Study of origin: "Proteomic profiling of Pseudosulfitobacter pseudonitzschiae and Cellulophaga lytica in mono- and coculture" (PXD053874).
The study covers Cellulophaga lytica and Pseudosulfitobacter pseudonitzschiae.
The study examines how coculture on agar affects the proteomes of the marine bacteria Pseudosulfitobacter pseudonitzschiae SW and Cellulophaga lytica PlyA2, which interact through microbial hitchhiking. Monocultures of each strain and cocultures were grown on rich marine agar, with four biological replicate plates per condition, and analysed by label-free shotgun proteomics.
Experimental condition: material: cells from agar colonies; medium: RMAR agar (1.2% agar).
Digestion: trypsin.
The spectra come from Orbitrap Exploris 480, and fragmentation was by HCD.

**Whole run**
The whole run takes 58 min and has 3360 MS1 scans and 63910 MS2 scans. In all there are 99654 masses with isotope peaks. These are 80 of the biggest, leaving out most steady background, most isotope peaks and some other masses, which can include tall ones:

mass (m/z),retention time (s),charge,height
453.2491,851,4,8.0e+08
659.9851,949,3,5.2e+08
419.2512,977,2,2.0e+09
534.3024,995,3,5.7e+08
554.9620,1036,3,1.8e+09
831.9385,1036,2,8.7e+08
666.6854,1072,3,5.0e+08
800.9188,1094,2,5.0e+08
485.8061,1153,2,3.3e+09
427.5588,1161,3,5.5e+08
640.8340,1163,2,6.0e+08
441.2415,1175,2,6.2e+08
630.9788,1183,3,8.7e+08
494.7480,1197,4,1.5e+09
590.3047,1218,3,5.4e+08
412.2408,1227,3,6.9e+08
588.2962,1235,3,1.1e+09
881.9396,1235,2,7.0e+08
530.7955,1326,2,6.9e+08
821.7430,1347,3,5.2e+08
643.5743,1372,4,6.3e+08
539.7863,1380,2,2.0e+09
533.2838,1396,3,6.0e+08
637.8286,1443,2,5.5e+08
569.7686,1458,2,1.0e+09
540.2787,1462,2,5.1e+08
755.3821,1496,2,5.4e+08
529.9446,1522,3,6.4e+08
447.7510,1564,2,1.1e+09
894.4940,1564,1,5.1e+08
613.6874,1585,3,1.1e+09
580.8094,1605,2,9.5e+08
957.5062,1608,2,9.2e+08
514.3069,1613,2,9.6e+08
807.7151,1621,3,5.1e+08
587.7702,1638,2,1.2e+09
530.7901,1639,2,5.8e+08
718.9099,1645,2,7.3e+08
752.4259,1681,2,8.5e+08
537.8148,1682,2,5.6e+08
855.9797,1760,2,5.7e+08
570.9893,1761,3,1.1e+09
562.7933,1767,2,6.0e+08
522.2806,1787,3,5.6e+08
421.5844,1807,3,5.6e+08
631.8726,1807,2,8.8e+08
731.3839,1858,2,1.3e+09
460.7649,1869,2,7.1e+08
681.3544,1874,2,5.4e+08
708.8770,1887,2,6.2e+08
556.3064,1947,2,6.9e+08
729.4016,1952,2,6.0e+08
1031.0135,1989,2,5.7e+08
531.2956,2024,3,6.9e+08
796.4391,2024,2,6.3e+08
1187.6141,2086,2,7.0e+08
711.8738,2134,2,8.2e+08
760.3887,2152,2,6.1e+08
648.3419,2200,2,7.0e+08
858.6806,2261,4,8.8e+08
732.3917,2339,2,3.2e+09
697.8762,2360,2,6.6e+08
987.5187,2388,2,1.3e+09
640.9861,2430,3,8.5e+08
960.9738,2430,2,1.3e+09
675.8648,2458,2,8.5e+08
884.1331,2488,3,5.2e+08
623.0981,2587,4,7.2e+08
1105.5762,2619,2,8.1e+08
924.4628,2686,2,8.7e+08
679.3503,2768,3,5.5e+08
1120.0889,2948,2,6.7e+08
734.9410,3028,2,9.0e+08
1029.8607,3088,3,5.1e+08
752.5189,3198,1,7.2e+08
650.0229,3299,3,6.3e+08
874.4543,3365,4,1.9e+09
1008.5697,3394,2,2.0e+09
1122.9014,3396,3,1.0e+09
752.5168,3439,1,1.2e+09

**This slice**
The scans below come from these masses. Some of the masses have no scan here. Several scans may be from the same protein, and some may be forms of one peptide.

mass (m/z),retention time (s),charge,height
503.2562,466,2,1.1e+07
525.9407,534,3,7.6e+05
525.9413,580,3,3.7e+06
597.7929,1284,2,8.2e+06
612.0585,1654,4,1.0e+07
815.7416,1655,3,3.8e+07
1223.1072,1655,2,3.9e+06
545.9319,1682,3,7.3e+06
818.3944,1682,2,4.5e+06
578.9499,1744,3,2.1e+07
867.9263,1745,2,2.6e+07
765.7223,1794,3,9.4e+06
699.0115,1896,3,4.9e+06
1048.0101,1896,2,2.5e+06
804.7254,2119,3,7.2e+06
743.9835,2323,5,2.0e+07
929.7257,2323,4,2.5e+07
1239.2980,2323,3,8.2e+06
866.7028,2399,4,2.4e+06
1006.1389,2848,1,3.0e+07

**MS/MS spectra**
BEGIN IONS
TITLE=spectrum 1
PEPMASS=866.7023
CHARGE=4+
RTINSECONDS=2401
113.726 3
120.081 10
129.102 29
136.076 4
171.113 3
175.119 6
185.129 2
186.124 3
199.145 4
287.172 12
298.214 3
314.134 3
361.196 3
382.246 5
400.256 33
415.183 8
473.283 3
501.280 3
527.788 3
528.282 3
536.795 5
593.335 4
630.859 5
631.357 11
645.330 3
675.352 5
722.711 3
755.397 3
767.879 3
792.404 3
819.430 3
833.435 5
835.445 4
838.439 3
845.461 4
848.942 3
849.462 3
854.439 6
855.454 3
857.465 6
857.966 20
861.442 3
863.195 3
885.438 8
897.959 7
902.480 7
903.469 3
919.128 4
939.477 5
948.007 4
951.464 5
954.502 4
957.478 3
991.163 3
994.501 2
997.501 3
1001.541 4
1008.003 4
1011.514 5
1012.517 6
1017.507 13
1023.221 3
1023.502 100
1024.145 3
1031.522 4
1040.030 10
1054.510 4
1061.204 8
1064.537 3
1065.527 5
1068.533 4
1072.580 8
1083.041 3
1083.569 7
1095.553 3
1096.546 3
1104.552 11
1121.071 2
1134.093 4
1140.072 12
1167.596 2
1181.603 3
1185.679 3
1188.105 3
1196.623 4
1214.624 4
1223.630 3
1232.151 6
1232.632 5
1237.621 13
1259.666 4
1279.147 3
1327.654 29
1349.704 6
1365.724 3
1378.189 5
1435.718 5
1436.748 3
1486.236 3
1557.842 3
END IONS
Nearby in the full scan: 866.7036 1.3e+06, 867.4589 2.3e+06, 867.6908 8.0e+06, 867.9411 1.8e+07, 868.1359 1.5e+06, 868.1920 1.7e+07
First choice: KTPGTVGNFVALAEGNLENSVKPQGTPYYNGLK
Match confidence: 0.98
Labelled peaks:
* 120.081 = imm F
* 129.102 = y1-H2O
* 136.076 = imm Y
* 501.280 = b10(2+)
* 527.788 = b11-H2O(2+)
* 528.282 = b11-NH3(2+)
* 536.795 = b11(2+)
* 593.335 = b12(2+)
* 755.397 = b8
* 833.435 = y15(2+)
* 835.445 = b17(2+)
* 854.439 = y7
* 885.438 = b9-NH3
* 897.959 = y16(2+)
* 902.480 = b9
* 954.502 = y17(2+)
* 957.478 = b28(3+)
* 994.501 = y9-H2O
* 1001.541 = b10
* 1011.514 = y18(2+)
* 1012.517 = y9
* 1031.522 = y19-NH3(2+)
* 1040.030 = y19(2+)
* 1072.580 = b11
* 1095.553 = y20-H2O(2+)
* 1104.552 = y20(2+)
* 1140.072 = y21(2+)
* 1185.679 = b12
* 1188.105 = y22-NH3(2+)
* 1196.623 = y22(2+)
* 1223.630 = y23-NH3(2+)
* 1232.151 = y23(2+)
* 1237.621 = y11
* 1365.724 = y12
* 1435.718 = b28(2+)

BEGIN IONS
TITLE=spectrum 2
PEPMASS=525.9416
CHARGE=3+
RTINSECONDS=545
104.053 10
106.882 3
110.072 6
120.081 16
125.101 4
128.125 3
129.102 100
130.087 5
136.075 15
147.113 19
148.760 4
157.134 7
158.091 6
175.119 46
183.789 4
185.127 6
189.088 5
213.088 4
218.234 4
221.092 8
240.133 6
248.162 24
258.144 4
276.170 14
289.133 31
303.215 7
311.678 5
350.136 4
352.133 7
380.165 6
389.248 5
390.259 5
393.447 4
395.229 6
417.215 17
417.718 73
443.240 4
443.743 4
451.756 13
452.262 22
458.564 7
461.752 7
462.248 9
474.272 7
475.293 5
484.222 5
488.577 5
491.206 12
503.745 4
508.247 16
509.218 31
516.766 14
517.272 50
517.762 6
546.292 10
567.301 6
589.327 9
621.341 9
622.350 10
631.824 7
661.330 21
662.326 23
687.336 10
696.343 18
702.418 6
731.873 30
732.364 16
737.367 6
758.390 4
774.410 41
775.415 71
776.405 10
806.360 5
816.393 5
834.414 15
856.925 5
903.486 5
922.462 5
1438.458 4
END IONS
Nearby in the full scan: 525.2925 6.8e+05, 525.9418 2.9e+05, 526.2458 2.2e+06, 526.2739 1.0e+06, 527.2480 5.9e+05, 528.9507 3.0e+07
First choice: LAEEKAKAEAQMEK
Match confidence: 0.90
Labelled peaks:
* 104.053 = imm M
* 129.102 = y1-H2O
* 130.087 = y1-NH3
* 147.113 = y1
* 157.134 = a2
* 185.127 = b2
* 258.144 = y2-H2O
* 567.301 = y10(2+)
* 631.824 = y11(2+)
* 687.336 = y12-H2O(2+)
* 696.343 = y12(2+)
* 731.873 = y13(2+)
* 806.360 = y7

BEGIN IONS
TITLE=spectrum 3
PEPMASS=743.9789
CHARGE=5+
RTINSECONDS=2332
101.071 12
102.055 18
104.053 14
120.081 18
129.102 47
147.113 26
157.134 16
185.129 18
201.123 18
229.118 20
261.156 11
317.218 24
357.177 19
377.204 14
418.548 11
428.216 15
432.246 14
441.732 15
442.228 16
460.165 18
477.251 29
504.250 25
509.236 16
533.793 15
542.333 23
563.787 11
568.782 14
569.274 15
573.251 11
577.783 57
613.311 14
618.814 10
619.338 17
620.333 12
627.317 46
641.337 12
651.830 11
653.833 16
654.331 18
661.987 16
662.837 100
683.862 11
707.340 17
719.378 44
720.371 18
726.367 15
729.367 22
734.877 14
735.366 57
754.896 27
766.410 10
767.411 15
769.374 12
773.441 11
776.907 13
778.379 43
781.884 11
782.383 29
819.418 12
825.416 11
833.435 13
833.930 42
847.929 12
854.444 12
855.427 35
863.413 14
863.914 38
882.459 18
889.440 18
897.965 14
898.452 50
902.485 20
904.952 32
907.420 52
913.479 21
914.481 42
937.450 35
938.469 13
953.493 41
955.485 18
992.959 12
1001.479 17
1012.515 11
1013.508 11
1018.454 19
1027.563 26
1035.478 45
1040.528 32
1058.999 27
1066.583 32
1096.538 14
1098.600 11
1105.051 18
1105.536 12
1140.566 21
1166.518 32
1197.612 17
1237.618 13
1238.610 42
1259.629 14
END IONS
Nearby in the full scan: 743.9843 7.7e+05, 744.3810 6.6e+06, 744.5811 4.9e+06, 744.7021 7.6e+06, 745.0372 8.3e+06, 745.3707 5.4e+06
Relative to scan 1, the neutral mass is about 252.08 Da heavier. The peaks in common include that scan's y7, y9, y11, y15(2+) and y16(2+). Moved by the same mass, divided by the ion's charge: that scan's b10(2+) to 627.317 (b12(2+) here), b11(2+) to 662.837 (b13(2+) here), b12(2+) to 719.378 (b14(2+) here).
First choice: HDKTPGTVGNFVALAEGNLENSVKPQGTPYYNGLK
Match confidence: 0.98
Labelled peaks:
* 101.071 = imm Q
* 102.055 = imm E
* 120.081 = imm F
* 129.102 = y1-H2O
* 147.113 = y1
* 317.218 = y3
* 357.177 = internal-NLE
* 418.548 = b12(3+)
* 442.228 = b13(3+)
* 504.250 = b10(2+)
* 568.782 = b11-H2O(2+)
* 569.274 = b11-NH3(2+)
* 577.783 = b11(2+)
* 627.317 = b12(2+)
* 641.337 = b19(3+)
* 653.833 = b13-H2O(2+)
* 654.331 = b13-H2O(2+)+i
* 662.837 = b13(2+)
* 719.378 = b14(2+)
* 754.896 = b15(2+)
* 767.411 = y14-H2O(2+)
* 819.418 = b16(2+)
* 833.435 = y15(2+)
* 847.929 = b17(2+)
* 854.444 = y7
* 889.440 = y16-NH3(2+)
* 897.965 = y16(2+)
* 904.952 = b18(2+)
* 938.469 = y8-NH3
* 955.485 = y8
* 1012.515 = y9
* 1140.566 = y10
* 1237.618 = y11

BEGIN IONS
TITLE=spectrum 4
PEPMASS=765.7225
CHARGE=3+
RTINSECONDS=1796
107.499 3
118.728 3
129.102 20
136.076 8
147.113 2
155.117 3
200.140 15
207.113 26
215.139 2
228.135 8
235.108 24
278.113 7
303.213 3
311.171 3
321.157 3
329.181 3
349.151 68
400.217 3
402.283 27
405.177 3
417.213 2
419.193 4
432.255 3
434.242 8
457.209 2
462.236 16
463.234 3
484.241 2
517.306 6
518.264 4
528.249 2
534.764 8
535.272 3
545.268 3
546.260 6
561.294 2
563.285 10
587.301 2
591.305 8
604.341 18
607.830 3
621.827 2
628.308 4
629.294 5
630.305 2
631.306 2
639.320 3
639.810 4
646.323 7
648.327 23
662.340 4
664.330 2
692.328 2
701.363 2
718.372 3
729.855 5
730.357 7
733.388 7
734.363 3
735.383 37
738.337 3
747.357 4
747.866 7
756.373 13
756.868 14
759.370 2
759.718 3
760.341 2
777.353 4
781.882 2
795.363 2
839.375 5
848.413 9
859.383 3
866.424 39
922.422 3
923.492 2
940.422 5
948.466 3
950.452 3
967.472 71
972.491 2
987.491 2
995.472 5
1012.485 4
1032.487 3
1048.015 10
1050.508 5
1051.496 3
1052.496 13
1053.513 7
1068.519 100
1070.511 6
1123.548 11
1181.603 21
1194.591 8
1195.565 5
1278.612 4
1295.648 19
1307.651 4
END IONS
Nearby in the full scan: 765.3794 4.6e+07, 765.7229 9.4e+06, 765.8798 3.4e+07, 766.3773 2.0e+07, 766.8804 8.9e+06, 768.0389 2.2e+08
First choice: AKAEAQMEKLAAGFDATESGLR selected as M+1
Match confidence: 0.90
Labelled peaks:
* 200.140 = b2
* 400.217 = b4
* 432.255 = y4
* 561.294 = y5
* 621.827 = b12(2+)
* 662.340 = y6
* 718.372 = y14(2+)
* 730.357 = b7
* 733.388 = y7
* 759.370 = p-H2O(3+)
* 759.718 = p-NH3(3+)
* 848.413 = y8
* 859.383 = b8
* 987.491 = b9
* 995.472 = y9
* 1012.485 = y19(2+)
* 1048.015 = y20(2+)
* 1051.496 = b21-H2O(2+)
* 1052.496 = y10
* 1123.548 = y11
* 1194.591 = y12
* 1307.651 = y13

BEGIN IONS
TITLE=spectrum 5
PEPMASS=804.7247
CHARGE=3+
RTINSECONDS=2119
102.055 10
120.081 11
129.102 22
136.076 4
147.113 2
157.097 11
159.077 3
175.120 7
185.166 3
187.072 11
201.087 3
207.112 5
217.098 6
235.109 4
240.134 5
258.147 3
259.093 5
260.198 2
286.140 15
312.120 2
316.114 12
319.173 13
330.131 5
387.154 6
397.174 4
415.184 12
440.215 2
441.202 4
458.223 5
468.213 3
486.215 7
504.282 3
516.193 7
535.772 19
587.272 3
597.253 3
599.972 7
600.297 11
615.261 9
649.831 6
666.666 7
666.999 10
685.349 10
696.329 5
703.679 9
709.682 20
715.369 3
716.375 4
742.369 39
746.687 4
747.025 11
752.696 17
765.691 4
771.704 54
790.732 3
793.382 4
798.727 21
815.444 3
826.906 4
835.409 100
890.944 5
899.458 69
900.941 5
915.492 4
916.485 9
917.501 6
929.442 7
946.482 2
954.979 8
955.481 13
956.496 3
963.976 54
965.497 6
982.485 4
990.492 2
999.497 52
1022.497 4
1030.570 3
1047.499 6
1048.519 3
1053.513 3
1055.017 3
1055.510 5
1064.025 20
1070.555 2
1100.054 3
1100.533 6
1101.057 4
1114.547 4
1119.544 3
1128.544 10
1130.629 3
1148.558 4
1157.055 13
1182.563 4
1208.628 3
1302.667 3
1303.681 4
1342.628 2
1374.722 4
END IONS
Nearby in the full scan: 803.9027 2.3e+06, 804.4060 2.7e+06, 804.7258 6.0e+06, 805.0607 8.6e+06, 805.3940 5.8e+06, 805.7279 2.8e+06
First choice: VGEEAEKWNAVEAFRTFEGSR
Match confidence: 0.99
Labelled peaks:
* 102.055 = imm E
* 120.081 = imm F
* 129.102 = a2
* 157.097 = b2
* 159.077 = internal-GE-CO
* 175.120 = y1
* 187.072 = internal-GE
* 201.087 = internal-EA
* 258.147 = a3
* 259.093 = internal-EE
* 286.140 = b3
* 312.120 = internal-EEA-H2O
* 316.114 = internal-GEE
* 319.173 = y3
* 330.131 = internal-EEA
* 387.154 = internal-GEEA
* 397.174 = b4-H2O
* 415.184 = b4
* 458.223 = a5
* 468.213 = b5-H2O
* 486.215 = b5
* 535.772 = y9(2+)
* 587.272 = a6
* 597.253 = b6-H2O
* 600.297 = y10(2+)
* 615.261 = b6
* 649.831 = y11(2+)
* 685.349 = y12(2+)
* 696.329 = y6
* 709.682 = y18(3+)
* 742.369 = y13(2+)
* 752.696 = y19(3+)
* 771.704 = y20(3+)
* 798.727 = p-H2O(3+)
* 826.906 = y14-NH3(2+)
* 835.409 = y14(2+)
* 890.944 = y15-NH3(2+)
* 899.458 = y15(2+)
* 900.941 = b16-NH3(2+)
* 929.442 = b8
* 954.979 = y16-H2O(2+)
* 955.481 = y16-NH3(2+)
* 963.976 = y16(2+)
* 982.485 = y8-NH3
* 990.492 = y17-H2O(2+)
* 999.497 = y8
* 1047.499 = b18(2+)
* 1053.513 = y9-NH3
* 1055.017 = y18-H2O(2+)
* 1055.510 = y18-NH3(2+)
* 1064.025 = y18(2+)
* 1070.555 = y9
* 1119.544 = b20(2+)
* 1128.544 = y19(2+)
* 1148.558 = y20-NH3(2+)
* 1157.055 = y20(2+)
* 1182.563 = y10-NH3
* 1342.628 = b12

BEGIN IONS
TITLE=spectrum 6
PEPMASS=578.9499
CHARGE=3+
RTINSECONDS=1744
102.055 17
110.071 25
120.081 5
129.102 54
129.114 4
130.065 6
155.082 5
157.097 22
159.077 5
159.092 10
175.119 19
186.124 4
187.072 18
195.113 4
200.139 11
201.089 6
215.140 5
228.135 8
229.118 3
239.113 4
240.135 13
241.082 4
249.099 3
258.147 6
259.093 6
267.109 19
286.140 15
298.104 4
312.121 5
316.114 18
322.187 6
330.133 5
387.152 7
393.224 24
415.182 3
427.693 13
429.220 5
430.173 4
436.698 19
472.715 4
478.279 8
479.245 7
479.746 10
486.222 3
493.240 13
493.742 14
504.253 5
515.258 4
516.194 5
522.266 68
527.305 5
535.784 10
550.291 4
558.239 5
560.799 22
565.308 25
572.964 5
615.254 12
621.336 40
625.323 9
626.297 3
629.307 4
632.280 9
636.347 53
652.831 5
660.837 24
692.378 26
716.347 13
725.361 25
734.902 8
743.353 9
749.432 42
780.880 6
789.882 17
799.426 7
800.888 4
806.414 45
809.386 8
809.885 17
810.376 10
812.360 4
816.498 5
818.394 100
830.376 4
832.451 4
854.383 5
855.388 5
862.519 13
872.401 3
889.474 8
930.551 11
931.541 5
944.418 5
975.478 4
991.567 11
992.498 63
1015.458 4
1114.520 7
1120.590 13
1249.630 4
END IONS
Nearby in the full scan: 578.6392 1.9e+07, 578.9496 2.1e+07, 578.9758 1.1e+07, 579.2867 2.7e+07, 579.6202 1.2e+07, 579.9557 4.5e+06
Relative to scan 5, this peptide measures about 677.32 Da lighter. Shared peaks include that scan's b2, b3, b4, b5, b6 and y1. Moved by the same mass, divided by the ion's charge: that scan's b20(2+) to 780.880 (b14(2+) here), y9 to 393.224 (y3 here), y15(2+) to 560.799 (y9(2+) here), y16(2+) to 625.323 (y10(2+) here), y18(2+) to 725.361 (y12(2+) here).
First choice: VGEEAEKWNAVEAFR
Match confidence: 0.90
Labelled peaks:
* 102.055 = imm E
* 120.081 = imm F
* 129.102 = a2
* 129.114 = imm R
* 157.097 = b2
* 159.077 = internal-GE-CO
* 159.092 = imm W
* 175.119 = y1
* 187.072 = internal-GE
* 201.089 = internal-EA
* 229.118 = internal-VE
* 241.082 = internal-EE-H2O
* 258.147 = a3
* 259.093 = internal-EE
* 286.140 = b3
* 298.104 = internal-GEE-H2O
* 316.114 = internal-GEE
* 322.187 = y2
* 387.152 = internal-GEEA
* 393.224 = y3
* 415.182 = b4
* 486.222 = b5
* 504.253 = y4-H2O
* 515.258 = internal-AEKW
* 522.266 = y4
* 560.799 = y9(2+)
* 615.254 = b6
* 621.336 = y5
* 625.323 = y10(2+)
* 660.837 = y11(2+)
* 692.378 = y6
* 716.347 = y12-H2O(2+)
* 725.361 = y12(2+)
* 743.353 = b7
* 780.880 = b14(2+)
* 789.882 = y13(2+)
* 806.414 = y7
* 809.386 = y14-H2O(2+)
* 809.885 = y14-NH3(2+)
* 818.394 = y14(2+)
* 975.478 = y8-NH3
* 992.498 = y8
* 1114.520 = b10
* 1120.590 = y9
* 1249.630 = y10

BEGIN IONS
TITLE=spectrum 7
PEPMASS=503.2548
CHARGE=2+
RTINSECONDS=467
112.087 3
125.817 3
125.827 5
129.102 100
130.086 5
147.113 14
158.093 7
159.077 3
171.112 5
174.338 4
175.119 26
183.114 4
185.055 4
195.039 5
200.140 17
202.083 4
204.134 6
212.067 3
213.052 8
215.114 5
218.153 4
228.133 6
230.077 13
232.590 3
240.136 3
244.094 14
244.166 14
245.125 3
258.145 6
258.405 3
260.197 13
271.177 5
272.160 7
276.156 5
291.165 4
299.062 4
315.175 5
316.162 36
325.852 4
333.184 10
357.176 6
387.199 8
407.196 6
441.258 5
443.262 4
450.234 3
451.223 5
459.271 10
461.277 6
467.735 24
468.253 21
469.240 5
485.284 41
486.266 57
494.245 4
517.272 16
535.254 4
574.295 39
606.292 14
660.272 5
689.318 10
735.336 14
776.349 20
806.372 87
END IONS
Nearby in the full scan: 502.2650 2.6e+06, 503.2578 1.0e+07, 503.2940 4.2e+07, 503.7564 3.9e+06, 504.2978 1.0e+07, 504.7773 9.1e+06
First choice: AKAEAQMEK
Match confidence: 0.99
Labelled peaks:
* 129.102 = y1-H2O
* 130.086 = y1-NH3
* 147.113 = y1
* 183.114 = b2-NH3
* 200.140 = b2
* 258.145 = y2-H2O
* 271.177 = b3
* 276.156 = y2
* 407.196 = y3
* 467.735 = y8(2+)
* 494.245 = p-H2O(2+)
* 535.254 = y4
* 606.292 = y5
* 735.336 = y6
* 806.372 = y7
Likely also present: DNSDGPSASR, charge 2, m/z 503.22; its peaks: y1 175.119, b2 230.077, y5 517.272, y6 574.295, y7 689.318, y8 776.349

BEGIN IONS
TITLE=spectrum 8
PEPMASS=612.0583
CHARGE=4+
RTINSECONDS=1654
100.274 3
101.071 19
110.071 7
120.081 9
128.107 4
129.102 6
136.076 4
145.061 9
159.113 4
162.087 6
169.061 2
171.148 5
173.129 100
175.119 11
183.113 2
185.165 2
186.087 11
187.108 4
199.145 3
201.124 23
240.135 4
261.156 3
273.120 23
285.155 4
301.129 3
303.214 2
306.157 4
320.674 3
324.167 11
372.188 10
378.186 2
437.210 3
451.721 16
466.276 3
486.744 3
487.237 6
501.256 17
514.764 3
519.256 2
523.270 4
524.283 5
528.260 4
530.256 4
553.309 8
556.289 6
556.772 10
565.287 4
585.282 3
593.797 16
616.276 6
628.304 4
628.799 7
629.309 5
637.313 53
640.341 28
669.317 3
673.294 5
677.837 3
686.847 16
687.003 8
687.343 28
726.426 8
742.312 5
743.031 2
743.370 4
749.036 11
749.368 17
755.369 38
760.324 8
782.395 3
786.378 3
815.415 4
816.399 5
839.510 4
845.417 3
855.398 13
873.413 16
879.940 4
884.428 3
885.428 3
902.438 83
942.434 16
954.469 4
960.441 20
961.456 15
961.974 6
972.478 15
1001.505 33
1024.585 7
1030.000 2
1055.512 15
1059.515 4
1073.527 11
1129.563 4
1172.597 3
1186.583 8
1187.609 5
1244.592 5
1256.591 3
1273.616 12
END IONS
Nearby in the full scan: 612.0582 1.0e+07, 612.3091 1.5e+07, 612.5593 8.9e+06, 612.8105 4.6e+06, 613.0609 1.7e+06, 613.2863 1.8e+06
First choice: TVSVHYEGSLVSGQVFDSSYKR
Match confidence: 0.99
Labelled peaks:
* 101.071 = imm Q
* 110.071 = imm H
* 120.081 = imm F
* 136.076 = imm Y
* 145.061 = internal-GS
* 159.113 = internal-VS-CO
* 173.129 = a2
* 175.119 = y1
* 183.113 = b2-H2O
* 186.087 = internal-GQ
* 187.108 = internal-VS
* 201.124 = b2
* 273.120 = internal-SGQ
* 285.155 = internal-GQV
* 301.129 = internal-HY
* 303.214 = y2
* 306.157 = internal-SVH-H2O
* 320.674 = y5(2+)
* 324.167 = internal-SVH
* 372.188 = internal-VSGQ
* 378.186 = y6(2+)
* 437.210 = b8(2+)
* 451.721 = y7(2+)
* 466.276 = y3
* 501.256 = y8(2+)
* 524.283 = b5
* 528.260 = b10-H2O(2+)
* 553.309 = y4
* 556.772 = y9-NH3(2+)
* 565.287 = y9(2+)
* 585.282 = y10-NH3(2+)
* 593.797 = y10(2+)
* 628.304 = y11-H2O(2+)
* 628.799 = y11-NH3(2+)
* 637.313 = y11(2+)
* 640.341 = y5
* 677.837 = y12-H2O(2+)
* 686.847 = y12(2+)
* 687.003 = y18(3+)
* 687.343 = b6
* 749.036 = y20(3+)
* 749.368 = y20(3+)+i
* 755.369 = y6
* 815.415 = y15(2+)
* 845.417 = a8
* 855.398 = b8-H2O
* 873.413 = b8
* 879.940 = y16(2+)
* 884.428 = y7-H2O
* 885.428 = y7-H2O+i
* 902.438 = y7
* 942.434 = b9-H2O
* 960.441 = b9
* 1001.505 = y8
* 1030.000 = y18(2+)
* 1055.512 = b10-H2O
* 1073.527 = b10
* 1129.563 = y9
* 1172.597 = b11
* 1186.583 = y10
* 1256.591 = y11-NH3
* 1273.616 = y11

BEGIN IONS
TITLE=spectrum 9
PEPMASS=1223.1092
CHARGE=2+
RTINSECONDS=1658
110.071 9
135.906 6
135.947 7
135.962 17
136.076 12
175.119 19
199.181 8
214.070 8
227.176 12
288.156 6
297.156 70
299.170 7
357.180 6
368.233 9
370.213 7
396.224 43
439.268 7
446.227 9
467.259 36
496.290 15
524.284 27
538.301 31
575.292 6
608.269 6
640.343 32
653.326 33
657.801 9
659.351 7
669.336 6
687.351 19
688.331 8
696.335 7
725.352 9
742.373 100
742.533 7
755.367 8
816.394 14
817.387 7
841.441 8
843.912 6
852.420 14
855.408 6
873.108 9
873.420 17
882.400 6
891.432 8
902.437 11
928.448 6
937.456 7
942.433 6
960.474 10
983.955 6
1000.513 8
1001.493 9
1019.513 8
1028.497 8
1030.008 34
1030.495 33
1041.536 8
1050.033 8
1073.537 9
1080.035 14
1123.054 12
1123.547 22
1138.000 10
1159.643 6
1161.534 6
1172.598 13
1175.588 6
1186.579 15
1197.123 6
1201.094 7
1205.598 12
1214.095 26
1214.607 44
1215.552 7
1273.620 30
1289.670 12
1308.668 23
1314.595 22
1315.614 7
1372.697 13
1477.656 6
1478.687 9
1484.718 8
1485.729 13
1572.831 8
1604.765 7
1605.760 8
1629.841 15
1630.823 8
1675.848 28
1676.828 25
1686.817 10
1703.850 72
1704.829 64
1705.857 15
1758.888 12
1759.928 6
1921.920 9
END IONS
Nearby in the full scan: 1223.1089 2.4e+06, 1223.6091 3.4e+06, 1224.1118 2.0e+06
The same neutral mass as scan 8, in a different charge state and at about the same time. Recurring here: scan 8's y1, y5, y6, y7, y8, y10, y11 and y18(2+).
First choice: TVSVHYEGSLVSGQVFDSSYKR
Match confidence: 0.99
Labelled peaks:
* 110.071 = imm H
* 136.076 = imm Y
* 175.119 = y1
* 288.156 = b3
* 496.290 = a5
* 524.284 = b5
* 640.343 = y5
* 659.351 = a6
* 669.336 = b6-H2O
* 687.351 = b6
* 755.367 = y6
* 816.394 = b7
* 855.408 = b8-H2O
* 873.420 = b8
* 902.437 = y7
* 942.433 = b9-H2O
* 1001.493 = y8
* 1030.008 = y18(2+)
* 1073.537 = b10
* 1123.054 = y20(2+)
* 1123.547 = y20(2+)+i
* 1172.598 = b11
* 1186.579 = y10
* 1214.095 = p-H2O(2+)
* 1214.607 = p-NH3(2+)
* 1273.620 = y11
* 1372.697 = y12
* 1572.831 = y14
* 1629.841 = y15
* 1758.888 = y16
* 1921.920 = y17

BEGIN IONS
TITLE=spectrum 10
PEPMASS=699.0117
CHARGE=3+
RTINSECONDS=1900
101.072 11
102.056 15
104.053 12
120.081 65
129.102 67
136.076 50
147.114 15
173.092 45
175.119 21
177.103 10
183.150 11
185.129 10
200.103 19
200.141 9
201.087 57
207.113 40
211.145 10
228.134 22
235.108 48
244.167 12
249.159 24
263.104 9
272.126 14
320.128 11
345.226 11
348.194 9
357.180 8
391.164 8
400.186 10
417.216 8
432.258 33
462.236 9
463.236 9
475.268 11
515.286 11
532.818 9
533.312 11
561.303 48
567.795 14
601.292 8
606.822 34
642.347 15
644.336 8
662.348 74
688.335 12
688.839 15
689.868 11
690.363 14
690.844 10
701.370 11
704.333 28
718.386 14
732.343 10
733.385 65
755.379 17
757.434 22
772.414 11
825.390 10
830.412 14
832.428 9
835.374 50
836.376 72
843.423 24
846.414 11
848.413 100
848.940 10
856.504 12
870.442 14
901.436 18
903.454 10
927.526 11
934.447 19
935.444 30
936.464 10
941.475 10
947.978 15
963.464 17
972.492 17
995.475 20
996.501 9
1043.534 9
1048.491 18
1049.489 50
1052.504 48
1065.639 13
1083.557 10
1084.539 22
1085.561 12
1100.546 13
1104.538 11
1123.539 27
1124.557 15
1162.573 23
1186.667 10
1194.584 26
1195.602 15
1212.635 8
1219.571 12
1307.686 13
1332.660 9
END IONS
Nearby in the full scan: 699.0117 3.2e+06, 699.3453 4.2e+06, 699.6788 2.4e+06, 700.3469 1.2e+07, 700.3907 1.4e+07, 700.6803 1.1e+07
First choice: AEAQMEKLAAGFDATESGLR
Match confidence: 0.99
Labelled peaks:
* 101.072 = imm Q
* 102.056 = imm E
* 104.053 = imm M
* 120.081 = imm F
* 173.092 = a2
* 175.119 = y1
* 200.103 = internal-AAG
* 201.087 = b2
* 272.126 = b3
* 320.128 = internal-GFD
* 345.226 = y3
* 391.164 = internal-AGFD
* 400.186 = b4
* 432.258 = y4
* 561.303 = y5
* 644.336 = y6-H2O
* 662.348 = y6
* 718.386 = y14(2+)
* 733.385 = y7
* 830.412 = y8-H2O
* 848.413 = y8
* 901.436 = b8
* 903.454 = y17-H2O(2+)
* 947.978 = y18(2+)
* 972.492 = b9
* 995.475 = y9
* 1043.534 = b10
* 1052.504 = y10
* 1100.546 = b11
* 1123.539 = y11
* 1194.584 = y12

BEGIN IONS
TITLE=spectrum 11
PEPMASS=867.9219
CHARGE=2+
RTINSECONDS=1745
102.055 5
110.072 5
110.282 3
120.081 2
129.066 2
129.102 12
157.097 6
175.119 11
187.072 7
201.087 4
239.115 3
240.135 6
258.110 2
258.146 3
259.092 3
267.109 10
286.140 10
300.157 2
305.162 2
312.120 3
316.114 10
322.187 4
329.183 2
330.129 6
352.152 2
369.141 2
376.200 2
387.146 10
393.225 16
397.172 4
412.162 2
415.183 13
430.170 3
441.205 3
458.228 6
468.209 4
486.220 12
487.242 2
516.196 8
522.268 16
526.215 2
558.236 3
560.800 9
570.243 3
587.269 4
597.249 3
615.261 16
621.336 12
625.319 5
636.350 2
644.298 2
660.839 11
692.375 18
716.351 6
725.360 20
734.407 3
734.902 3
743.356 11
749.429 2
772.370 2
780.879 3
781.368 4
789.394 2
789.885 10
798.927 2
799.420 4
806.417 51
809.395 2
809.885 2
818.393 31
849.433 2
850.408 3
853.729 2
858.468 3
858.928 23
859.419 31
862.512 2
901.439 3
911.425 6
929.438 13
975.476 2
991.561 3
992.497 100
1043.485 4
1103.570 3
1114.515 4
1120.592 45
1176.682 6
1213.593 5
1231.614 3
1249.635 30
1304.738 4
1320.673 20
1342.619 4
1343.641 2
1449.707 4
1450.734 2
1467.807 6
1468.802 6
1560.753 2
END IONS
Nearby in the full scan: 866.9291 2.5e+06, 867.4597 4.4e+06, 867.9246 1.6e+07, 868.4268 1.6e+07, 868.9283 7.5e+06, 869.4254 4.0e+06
The same neutral mass as scan 6, in a different charge state and at about the same time. Recurring here: scan 6's y9, y9(2+), y10, y10(2+), y11(2+), y12(2+), y13(2+) and y14(2+).
First choice: VGEEAEKWNAVEAFR
Match confidence: 0.90
Labelled peaks:
* 102.055 = imm E
* 120.081 = imm F
* 129.102 = a2
* 157.097 = b2
* 175.119 = y1
* 187.072 = internal-GE
* 201.087 = internal-EA
* 258.146 = a3
* 259.092 = internal-EE
* 286.140 = b3
* 300.157 = internal-AVE
* 305.162 = y2-NH3
* 312.120 = internal-EEA-H2O
* 316.114 = internal-GEE
* 322.187 = y2
* 329.183 = internal-AEK
* 330.129 = internal-EEA
* 376.200 = y3-NH3
* 393.225 = y3
* 397.172 = b4-H2O
* 415.183 = b4
* 458.228 = a5
* 468.209 = b5-H2O
* 486.220 = b5
* 522.268 = y4
* 560.800 = y9(2+)
* 587.269 = a6
* 597.249 = b6-H2O
* 615.261 = b6
* 621.336 = y5
* 625.319 = y10(2+)
* 660.839 = y11(2+)
* 692.375 = y6
* 716.351 = y12-H2O(2+)
* 725.360 = y12(2+)
* 743.356 = b7
* 781.368 = y13-NH3(2+)
* 789.394 = y7-NH3
* 789.885 = y13(2+)
* 806.417 = y7
* 809.395 = y14-H2O(2+)
* 809.885 = y14-NH3(2+)
* 818.393 = y14(2+)
* 858.928 = p-H2O(2+)
* 859.419 = p-NH3(2+)
* 901.439 = a8
* 911.425 = b8-H2O
* 929.438 = b8
* 975.476 = y8-NH3
* 992.497 = y8
* 1043.485 = b9
* 1103.570 = y9-NH3
* 1114.515 = b10
* 1120.592 = y9
* 1213.593 = b11
* 1231.614 = y10-H2O
* 1249.635 = y10
* 1320.673 = y11
* 1342.619 = b12
* 1449.707 = y12

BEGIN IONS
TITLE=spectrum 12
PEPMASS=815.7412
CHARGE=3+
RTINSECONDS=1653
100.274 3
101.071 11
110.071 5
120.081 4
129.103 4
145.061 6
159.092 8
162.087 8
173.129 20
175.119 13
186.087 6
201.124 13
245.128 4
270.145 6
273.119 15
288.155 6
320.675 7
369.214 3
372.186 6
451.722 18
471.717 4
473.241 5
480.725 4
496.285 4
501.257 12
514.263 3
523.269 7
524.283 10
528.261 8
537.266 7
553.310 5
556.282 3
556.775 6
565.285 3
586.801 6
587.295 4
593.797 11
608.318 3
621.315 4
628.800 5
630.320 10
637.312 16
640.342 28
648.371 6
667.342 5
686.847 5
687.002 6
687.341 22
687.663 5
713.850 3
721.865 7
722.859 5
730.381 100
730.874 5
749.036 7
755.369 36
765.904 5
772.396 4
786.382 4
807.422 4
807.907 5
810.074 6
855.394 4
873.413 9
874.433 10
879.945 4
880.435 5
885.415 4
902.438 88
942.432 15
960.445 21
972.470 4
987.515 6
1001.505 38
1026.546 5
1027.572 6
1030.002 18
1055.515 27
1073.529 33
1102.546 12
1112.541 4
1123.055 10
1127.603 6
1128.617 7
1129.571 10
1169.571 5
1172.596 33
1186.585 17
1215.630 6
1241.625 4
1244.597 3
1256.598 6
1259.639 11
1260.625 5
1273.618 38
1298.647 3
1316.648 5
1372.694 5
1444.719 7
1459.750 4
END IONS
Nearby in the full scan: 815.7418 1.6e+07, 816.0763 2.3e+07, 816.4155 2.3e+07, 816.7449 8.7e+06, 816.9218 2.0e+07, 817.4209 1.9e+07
The same neutral mass as scan 9, in a different charge state and at about the same time. The peaks in common include that scan's y6, y7, y8, y10, y11, y12, y18(2+) and y20(2+).
First choice: TVSVHYEGSLVSGQVFDSSYKR
Match confidence: 0.99
Labelled peaks:
* 101.071 = imm Q
* 110.071 = imm H
* 120.081 = imm F
* 145.061 = internal-GS
* 173.129 = a2
* 175.119 = y1
* 186.087 = internal-GQ
* 201.124 = b2
* 270.145 = b3-H2O
* 273.119 = internal-SGQ
* 288.155 = b3
* 320.675 = y5(2+)
* 369.214 = b4-H2O
* 372.186 = internal-VSGQ
* 451.722 = y7(2+)
* 471.717 = b9-H2O(2+)
* 480.725 = b9(2+)
* 496.285 = a5
* 501.257 = y8(2+)
* 524.283 = b5
* 528.261 = b10-H2O(2+)
* 537.266 = b10(2+)
* 553.310 = y4
* 556.282 = y9-H2O(2+)
* 556.775 = y9-NH3(2+)
* 565.285 = y9(2+)
* 586.801 = b11(2+)
* 593.797 = y10(2+)
* 621.315 = b12-H2O(2+)
* 628.800 = y11-NH3(2+)
* 630.320 = b12(2+)
* 637.312 = y11(2+)
* 640.342 = y5
* 686.847 = y12(2+)
* 687.341 = b6
* 713.850 = b14-H2O(2+)
* 722.859 = b14(2+)
* 749.036 = y20(3+)
* 755.369 = y6
* 772.396 = b15(2+)
* 855.394 = b8-H2O
* 873.413 = b8
* 879.945 = y16(2+)
* 885.415 = y7-NH3
* 902.438 = y7
* 942.432 = b9-H2O
* 960.445 = b9
* 1001.505 = y8
* 1030.002 = y18(2+)
* 1055.515 = b10-H2O
* 1073.529 = b10
* 1112.541 = y9-NH3
* 1123.055 = y20(2+)
* 1129.571 = y9
* 1172.596 = b11
* 1186.585 = y10
* 1241.625 = b12-H2O
* 1256.598 = y11-NH3
* 1259.639 = b12
* 1273.618 = y11
* 1298.647 = b13-H2O
* 1316.648 = b13
* 1372.694 = y12
* 1444.719 = b14
Likely also present: TAPFLDLNKDEVNR, charge 2, m/z 816.42; its peaks: y7 874.433, y9 1102.546, y10 1215.630, y12 1459.750

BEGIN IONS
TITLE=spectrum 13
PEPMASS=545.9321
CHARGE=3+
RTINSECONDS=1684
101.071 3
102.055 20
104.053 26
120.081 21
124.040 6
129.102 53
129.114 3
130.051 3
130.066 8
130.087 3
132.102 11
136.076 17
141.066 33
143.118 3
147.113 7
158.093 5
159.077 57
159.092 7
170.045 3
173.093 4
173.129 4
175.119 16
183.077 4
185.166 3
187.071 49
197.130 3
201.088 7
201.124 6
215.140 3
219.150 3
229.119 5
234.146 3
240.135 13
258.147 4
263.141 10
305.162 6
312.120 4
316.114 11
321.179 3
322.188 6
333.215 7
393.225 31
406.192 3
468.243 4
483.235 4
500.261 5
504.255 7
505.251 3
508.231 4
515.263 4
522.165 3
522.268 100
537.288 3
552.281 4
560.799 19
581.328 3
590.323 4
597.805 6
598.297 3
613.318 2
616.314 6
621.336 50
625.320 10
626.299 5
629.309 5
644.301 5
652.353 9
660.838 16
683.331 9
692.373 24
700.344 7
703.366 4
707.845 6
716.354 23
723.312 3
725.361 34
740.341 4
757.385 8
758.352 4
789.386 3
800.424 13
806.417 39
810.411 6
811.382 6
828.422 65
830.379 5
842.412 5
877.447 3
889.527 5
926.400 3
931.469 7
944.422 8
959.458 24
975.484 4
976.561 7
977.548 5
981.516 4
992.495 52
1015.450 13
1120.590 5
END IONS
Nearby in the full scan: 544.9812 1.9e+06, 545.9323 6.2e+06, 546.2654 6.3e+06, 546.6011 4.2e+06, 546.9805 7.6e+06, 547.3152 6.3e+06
Relative to scan 6, this peptide measures about 99.05 Da lighter. Shared peaks include scan 6's y6, y7, y8, y9, y9(2+), y10(2+), y11(2+) and y12(2+). Shifted by that mass: scan 6's b10 to 1015.450 (b9 here).
First choice: GEEAEKWNAVEAFR
Match confidence: 0.99
Labelled peaks:
* 102.055 = imm E
* 120.081 = imm F
* 129.114 = imm R
* 158.093 = y1-NH3
* 159.077 = a2
* 159.092 = imm W
* 173.093 = internal-EA-CO
* 175.119 = y1
* 183.077 = internal-EA-H2O
* 187.071 = b2
* 201.088 = internal-EA
* 201.124 = internal-VE-CO
* 229.119 = internal-VE
* 240.135 = internal-EK-H2O
* 258.147 = internal-EK
* 305.162 = y2-NH3
* 316.114 = b3
* 322.188 = y2
* 393.225 = y3
* 500.261 = internal-KWNA
* 504.255 = y4-H2O
* 508.231 = b9(2+)
* 515.263 = internal-AEKW
* 522.268 = y4
* 552.281 = y9-NH3(2+)
* 560.799 = y9(2+)
* 616.314 = y10-H2O(2+)
* 621.336 = y5
* 625.320 = y10(2+)
* 660.838 = y11(2+)
* 692.373 = y6
* 716.354 = y12-H2O(2+)
* 725.361 = y12(2+)
* 789.386 = y7-NH3
* 806.417 = y7
* 926.400 = b8-H2O
* 992.495 = y8
* 1015.450 = b9
* 1120.590 = y9

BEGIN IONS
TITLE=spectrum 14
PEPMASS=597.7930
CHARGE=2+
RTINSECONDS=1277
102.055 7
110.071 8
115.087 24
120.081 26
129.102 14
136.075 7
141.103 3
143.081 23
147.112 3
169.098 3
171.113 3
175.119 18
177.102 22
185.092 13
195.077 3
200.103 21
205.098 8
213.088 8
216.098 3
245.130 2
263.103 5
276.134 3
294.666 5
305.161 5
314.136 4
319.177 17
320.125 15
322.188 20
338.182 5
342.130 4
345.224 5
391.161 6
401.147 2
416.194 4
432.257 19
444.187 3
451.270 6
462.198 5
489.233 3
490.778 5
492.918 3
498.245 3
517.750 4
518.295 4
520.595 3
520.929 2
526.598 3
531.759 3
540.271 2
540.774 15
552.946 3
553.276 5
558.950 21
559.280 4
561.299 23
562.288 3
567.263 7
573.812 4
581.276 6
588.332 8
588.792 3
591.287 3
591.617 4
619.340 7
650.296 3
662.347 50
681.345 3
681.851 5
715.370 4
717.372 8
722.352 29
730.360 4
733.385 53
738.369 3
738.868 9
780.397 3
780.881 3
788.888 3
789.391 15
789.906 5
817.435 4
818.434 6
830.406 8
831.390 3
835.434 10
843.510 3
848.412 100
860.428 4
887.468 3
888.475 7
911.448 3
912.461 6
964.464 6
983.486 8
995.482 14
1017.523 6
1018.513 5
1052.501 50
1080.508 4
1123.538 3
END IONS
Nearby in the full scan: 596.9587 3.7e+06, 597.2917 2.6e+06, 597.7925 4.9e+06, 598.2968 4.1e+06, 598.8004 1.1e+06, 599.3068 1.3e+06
Relative to scan 10, the neutral mass is about 900.44 Da lighter. Recurring here: that scan's y4, y5, y6, y7, y8, y9, y10 and y11. Shifted by that mass: scan 10's b11 to 200.103 (b3 here).
First choice: AAGFDATESGLR
Match confidence: 0.99
Labelled peaks:
* 102.055 = imm E
* 115.087 = a2
* 120.081 = imm F
* 143.081 = b2
* 171.113 = internal-GL
* 175.119 = y1
* 177.102 = internal-GF-CO
* 200.103 = b3
* 205.098 = internal-GF
* 263.103 = internal-FD
* 276.134 = internal-AGF
* 320.125 = internal-GFD
* 345.224 = y3
* 391.161 = internal-AGFD
* 416.194 = y8-NH3(2+)
* 432.257 = y4
* 444.187 = b5-H2O
* 462.198 = b5
* 489.233 = y9-H2O(2+)
* 498.245 = y9(2+)
* 517.750 = y10-H2O(2+)
* 561.299 = y5
* 588.792 = p-H2O(2+)
* 662.347 = y6
* 715.370 = y7-H2O
* 733.385 = y7
* 830.406 = y8-H2O
* 831.390 = y8-NH3
* 848.412 = y8
* 995.482 = y9
* 1052.501 = y10
* 1123.538 = y11

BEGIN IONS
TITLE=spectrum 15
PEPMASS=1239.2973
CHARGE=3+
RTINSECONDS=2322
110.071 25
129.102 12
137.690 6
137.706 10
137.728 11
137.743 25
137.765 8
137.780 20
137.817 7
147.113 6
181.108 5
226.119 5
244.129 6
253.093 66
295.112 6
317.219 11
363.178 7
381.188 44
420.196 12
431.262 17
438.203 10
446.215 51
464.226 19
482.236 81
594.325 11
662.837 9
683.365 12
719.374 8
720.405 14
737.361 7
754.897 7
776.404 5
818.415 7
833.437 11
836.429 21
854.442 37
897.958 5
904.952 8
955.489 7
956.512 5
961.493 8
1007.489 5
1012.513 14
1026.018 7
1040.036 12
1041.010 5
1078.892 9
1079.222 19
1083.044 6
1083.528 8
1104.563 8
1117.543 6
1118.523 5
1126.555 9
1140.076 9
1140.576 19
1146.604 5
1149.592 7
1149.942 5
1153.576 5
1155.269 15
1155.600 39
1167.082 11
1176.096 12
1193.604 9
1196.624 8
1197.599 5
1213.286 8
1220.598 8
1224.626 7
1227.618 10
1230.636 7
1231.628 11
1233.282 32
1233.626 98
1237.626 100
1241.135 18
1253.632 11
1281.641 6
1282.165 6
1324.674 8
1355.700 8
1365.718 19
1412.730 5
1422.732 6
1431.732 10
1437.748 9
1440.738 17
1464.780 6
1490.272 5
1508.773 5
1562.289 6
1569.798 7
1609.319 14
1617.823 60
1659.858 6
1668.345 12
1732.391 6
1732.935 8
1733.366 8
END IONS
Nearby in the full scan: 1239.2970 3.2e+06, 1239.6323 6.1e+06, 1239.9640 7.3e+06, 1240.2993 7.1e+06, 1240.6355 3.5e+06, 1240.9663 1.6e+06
Same neutral mass as scan 3, at another charge and at about the same time. Recurring here: scan 3's y3, y7, y8, y9, y10, y11, y15(2+) and y16(2+).
First choice: HDKTPGTVGNFVALAEGNLENSVKPQGTPYYNGLK
Match confidence: 0.99
Labelled peaks:
* 110.071 = imm H
* 129.102 = y1-H2O
* 147.113 = y1
* 226.119 = internal-PQ
* 244.129 = internal-DK
* 253.093 = b2
* 317.219 = y3
* 363.178 = b3-H2O
* 381.188 = b3
* 431.262 = y4
* 464.226 = b4-H2O
* 482.236 = b4
* 594.325 = y5
* 662.837 = b13(2+)
* 683.365 = y12(2+)
* 719.374 = b14(2+)
* 737.361 = b7
* 754.897 = b15(2+)
* 776.404 = y14(2+)
* 818.415 = b8-H2O
* 833.437 = y15(2+)
* 836.429 = b8
* 854.442 = y7
* 897.958 = y16(2+)
* 904.952 = b18(2+)
* 955.489 = y8
* 961.493 = b19(2+)
* 1007.489 = b10
* 1012.513 = y9
* 1026.018 = b20(2+)
* 1040.036 = y19(2+)
* 1083.044 = b21(2+)
* 1104.563 = y20(2+)
* 1117.543 = b22-H2O(2+)
* 1126.555 = b22(2+)
* 1140.076 = y21(2+)
* 1140.576 = y10
* 1155.269 = y33(3+)
* 1155.600 = y33(3+)+i
* 1167.082 = b23-H2O(2+)
* 1176.096 = b23(2+)
* 1193.604 = y34(3+)
* 1196.624 = y22(2+)
* 1220.598 = y11-NH3
* 1231.628 = b24-NH3(2+)
* 1233.282 = p-H2O(3+)
* 1233.626 = p-NH3(3+)
* 1237.626 = y11
* 1253.632 = b12
* 1324.674 = b13
* 1365.718 = y12
* 1422.732 = b28-H2O(2+)
* 1431.732 = b28(2+)
* 1437.748 = b14
* 1440.738 = y27(2+)
* 1464.780 = y13
* 1490.272 = y28(2+)
* 1508.773 = b15
* 1609.319 = y31-NH3(2+)
* 1617.823 = y31(2+)
* 1659.858 = y32-NH3(2+)
* 1668.345 = y32(2+)
* 1732.391 = y33(2+)

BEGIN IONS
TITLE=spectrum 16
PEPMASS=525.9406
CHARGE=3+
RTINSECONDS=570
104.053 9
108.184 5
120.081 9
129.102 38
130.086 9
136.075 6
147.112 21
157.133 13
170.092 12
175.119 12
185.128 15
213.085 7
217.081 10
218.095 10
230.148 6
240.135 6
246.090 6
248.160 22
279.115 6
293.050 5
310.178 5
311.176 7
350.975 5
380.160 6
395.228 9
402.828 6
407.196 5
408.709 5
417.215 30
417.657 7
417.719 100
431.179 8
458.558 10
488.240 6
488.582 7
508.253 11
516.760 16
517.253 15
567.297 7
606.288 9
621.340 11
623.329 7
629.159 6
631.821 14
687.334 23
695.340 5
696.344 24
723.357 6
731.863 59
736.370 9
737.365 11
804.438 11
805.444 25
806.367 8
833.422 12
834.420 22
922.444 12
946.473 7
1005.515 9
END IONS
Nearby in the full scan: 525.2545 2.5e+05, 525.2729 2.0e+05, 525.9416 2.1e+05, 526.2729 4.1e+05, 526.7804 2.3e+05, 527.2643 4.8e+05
The same precursor as scan 2 and at about the same time. The peaks in common include scan 2's b2, y1, y7, y10(2+), y11(2+), y12(2+) and y13(2+).
First choice: LAEEKAKAEAQMEK
Match confidence: 0.99
Labelled peaks:
* 104.053 = imm M
* 129.102 = y1-H2O
* 130.086 = y1-NH3
* 147.112 = y1
* 157.133 = a2
* 185.128 = b2
* 407.196 = y3
* 517.253 = y4-H2O
* 567.297 = y10(2+)
* 606.288 = y5
* 631.821 = y11(2+)
* 687.334 = y12-H2O(2+)
* 696.344 = y12(2+)
* 723.357 = y13-NH3(2+)
* 731.863 = y13(2+)
* 806.367 = y7
* 1005.515 = y9

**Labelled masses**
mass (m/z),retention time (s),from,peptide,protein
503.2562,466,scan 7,AKAEAQMEK,Peptidyl-prolyl cis-trans isomerase (F0RG11)
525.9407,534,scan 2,LAEEKAKAEAQMEK,Peptidyl-prolyl cis-trans isomerase (F0RG11)
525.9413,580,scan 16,LAEEKAKAEAQMEK,Peptidyl-prolyl cis-trans isomerase (F0RG11)
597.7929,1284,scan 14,AAGFDATESGLR,Peptidyl-prolyl cis-trans isomerase (F0RG11)
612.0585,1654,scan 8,TVSVHYEGSLVSGQVFDSSYKR,Peptidyl-prolyl cis-trans isomerase (F0RG11)
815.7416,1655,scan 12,TVSVHYEGSLVSGQVFDSSYKR,Peptidyl-prolyl cis-trans isomerase (F0RG11)
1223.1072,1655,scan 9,TVSVHYEGSLVSGQVFDSSYKR,Peptidyl-prolyl cis-trans isomerase (F0RG11)
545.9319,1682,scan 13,GEEAEKWNAVEAFR,Peptidyl-prolyl cis-trans isomerase (F0RG11)
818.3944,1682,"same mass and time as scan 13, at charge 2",GEEAEKWNAVEAFR,Peptidyl-prolyl cis-trans isomerase (F0RG11)
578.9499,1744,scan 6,VGEEAEKWNAVEAFR,Peptidyl-prolyl cis-trans isomerase (F0RG11)
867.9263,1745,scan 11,VGEEAEKWNAVEAFR,Peptidyl-prolyl cis-trans isomerase (F0RG11)
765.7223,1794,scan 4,AKAEAQMEKLAAGFDATESGLR selected as M+1,Peptidyl-prolyl cis-trans isomerase (F0RG11)
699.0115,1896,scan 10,AEAQMEKLAAGFDATESGLR,Peptidyl-prolyl cis-trans isomerase (F0RG11)
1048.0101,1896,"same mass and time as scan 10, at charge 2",AEAQMEKLAAGFDATESGLR,Peptidyl-prolyl cis-trans isomerase (F0RG11)
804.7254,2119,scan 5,VGEEAEKWNAVEAFRTFEGSR,Peptidyl-prolyl cis-trans isomerase (F0RG11)
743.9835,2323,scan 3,HDKTPGTVGNFVALAEGNLENSVKPQGTPYYNGLK,Peptidyl-prolyl cis-trans isomerase (F0RG11)
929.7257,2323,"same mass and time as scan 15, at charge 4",HDKTPGTVGNFVALAEGNLENSVKPQGTPYYNGLK,Peptidyl-prolyl cis-trans isomerase (F0RG11)
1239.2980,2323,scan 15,HDKTPGTVGNFVALAEGNLENSVKPQGTPYYNGLK,Peptidyl-prolyl cis-trans isomerase (F0RG11)
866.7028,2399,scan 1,KTPGTVGNFVALAEGNLENSVKPQGTPYYNGLK,Peptidyl-prolyl cis-trans isomerase (F0RG11)
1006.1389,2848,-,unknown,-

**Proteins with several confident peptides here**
- Scans 1, 2, 3, 4, 5, 6, 7, 8, 9, 10, 11, 12, 13, 14, 15 and 16: 11 peptides of Peptidyl-prolyl cis-trans isomerase (Celly_0136, F0RG11). These scans cover residues 22-56, 157-177, 181-207 and 224-245 of its 310 residues.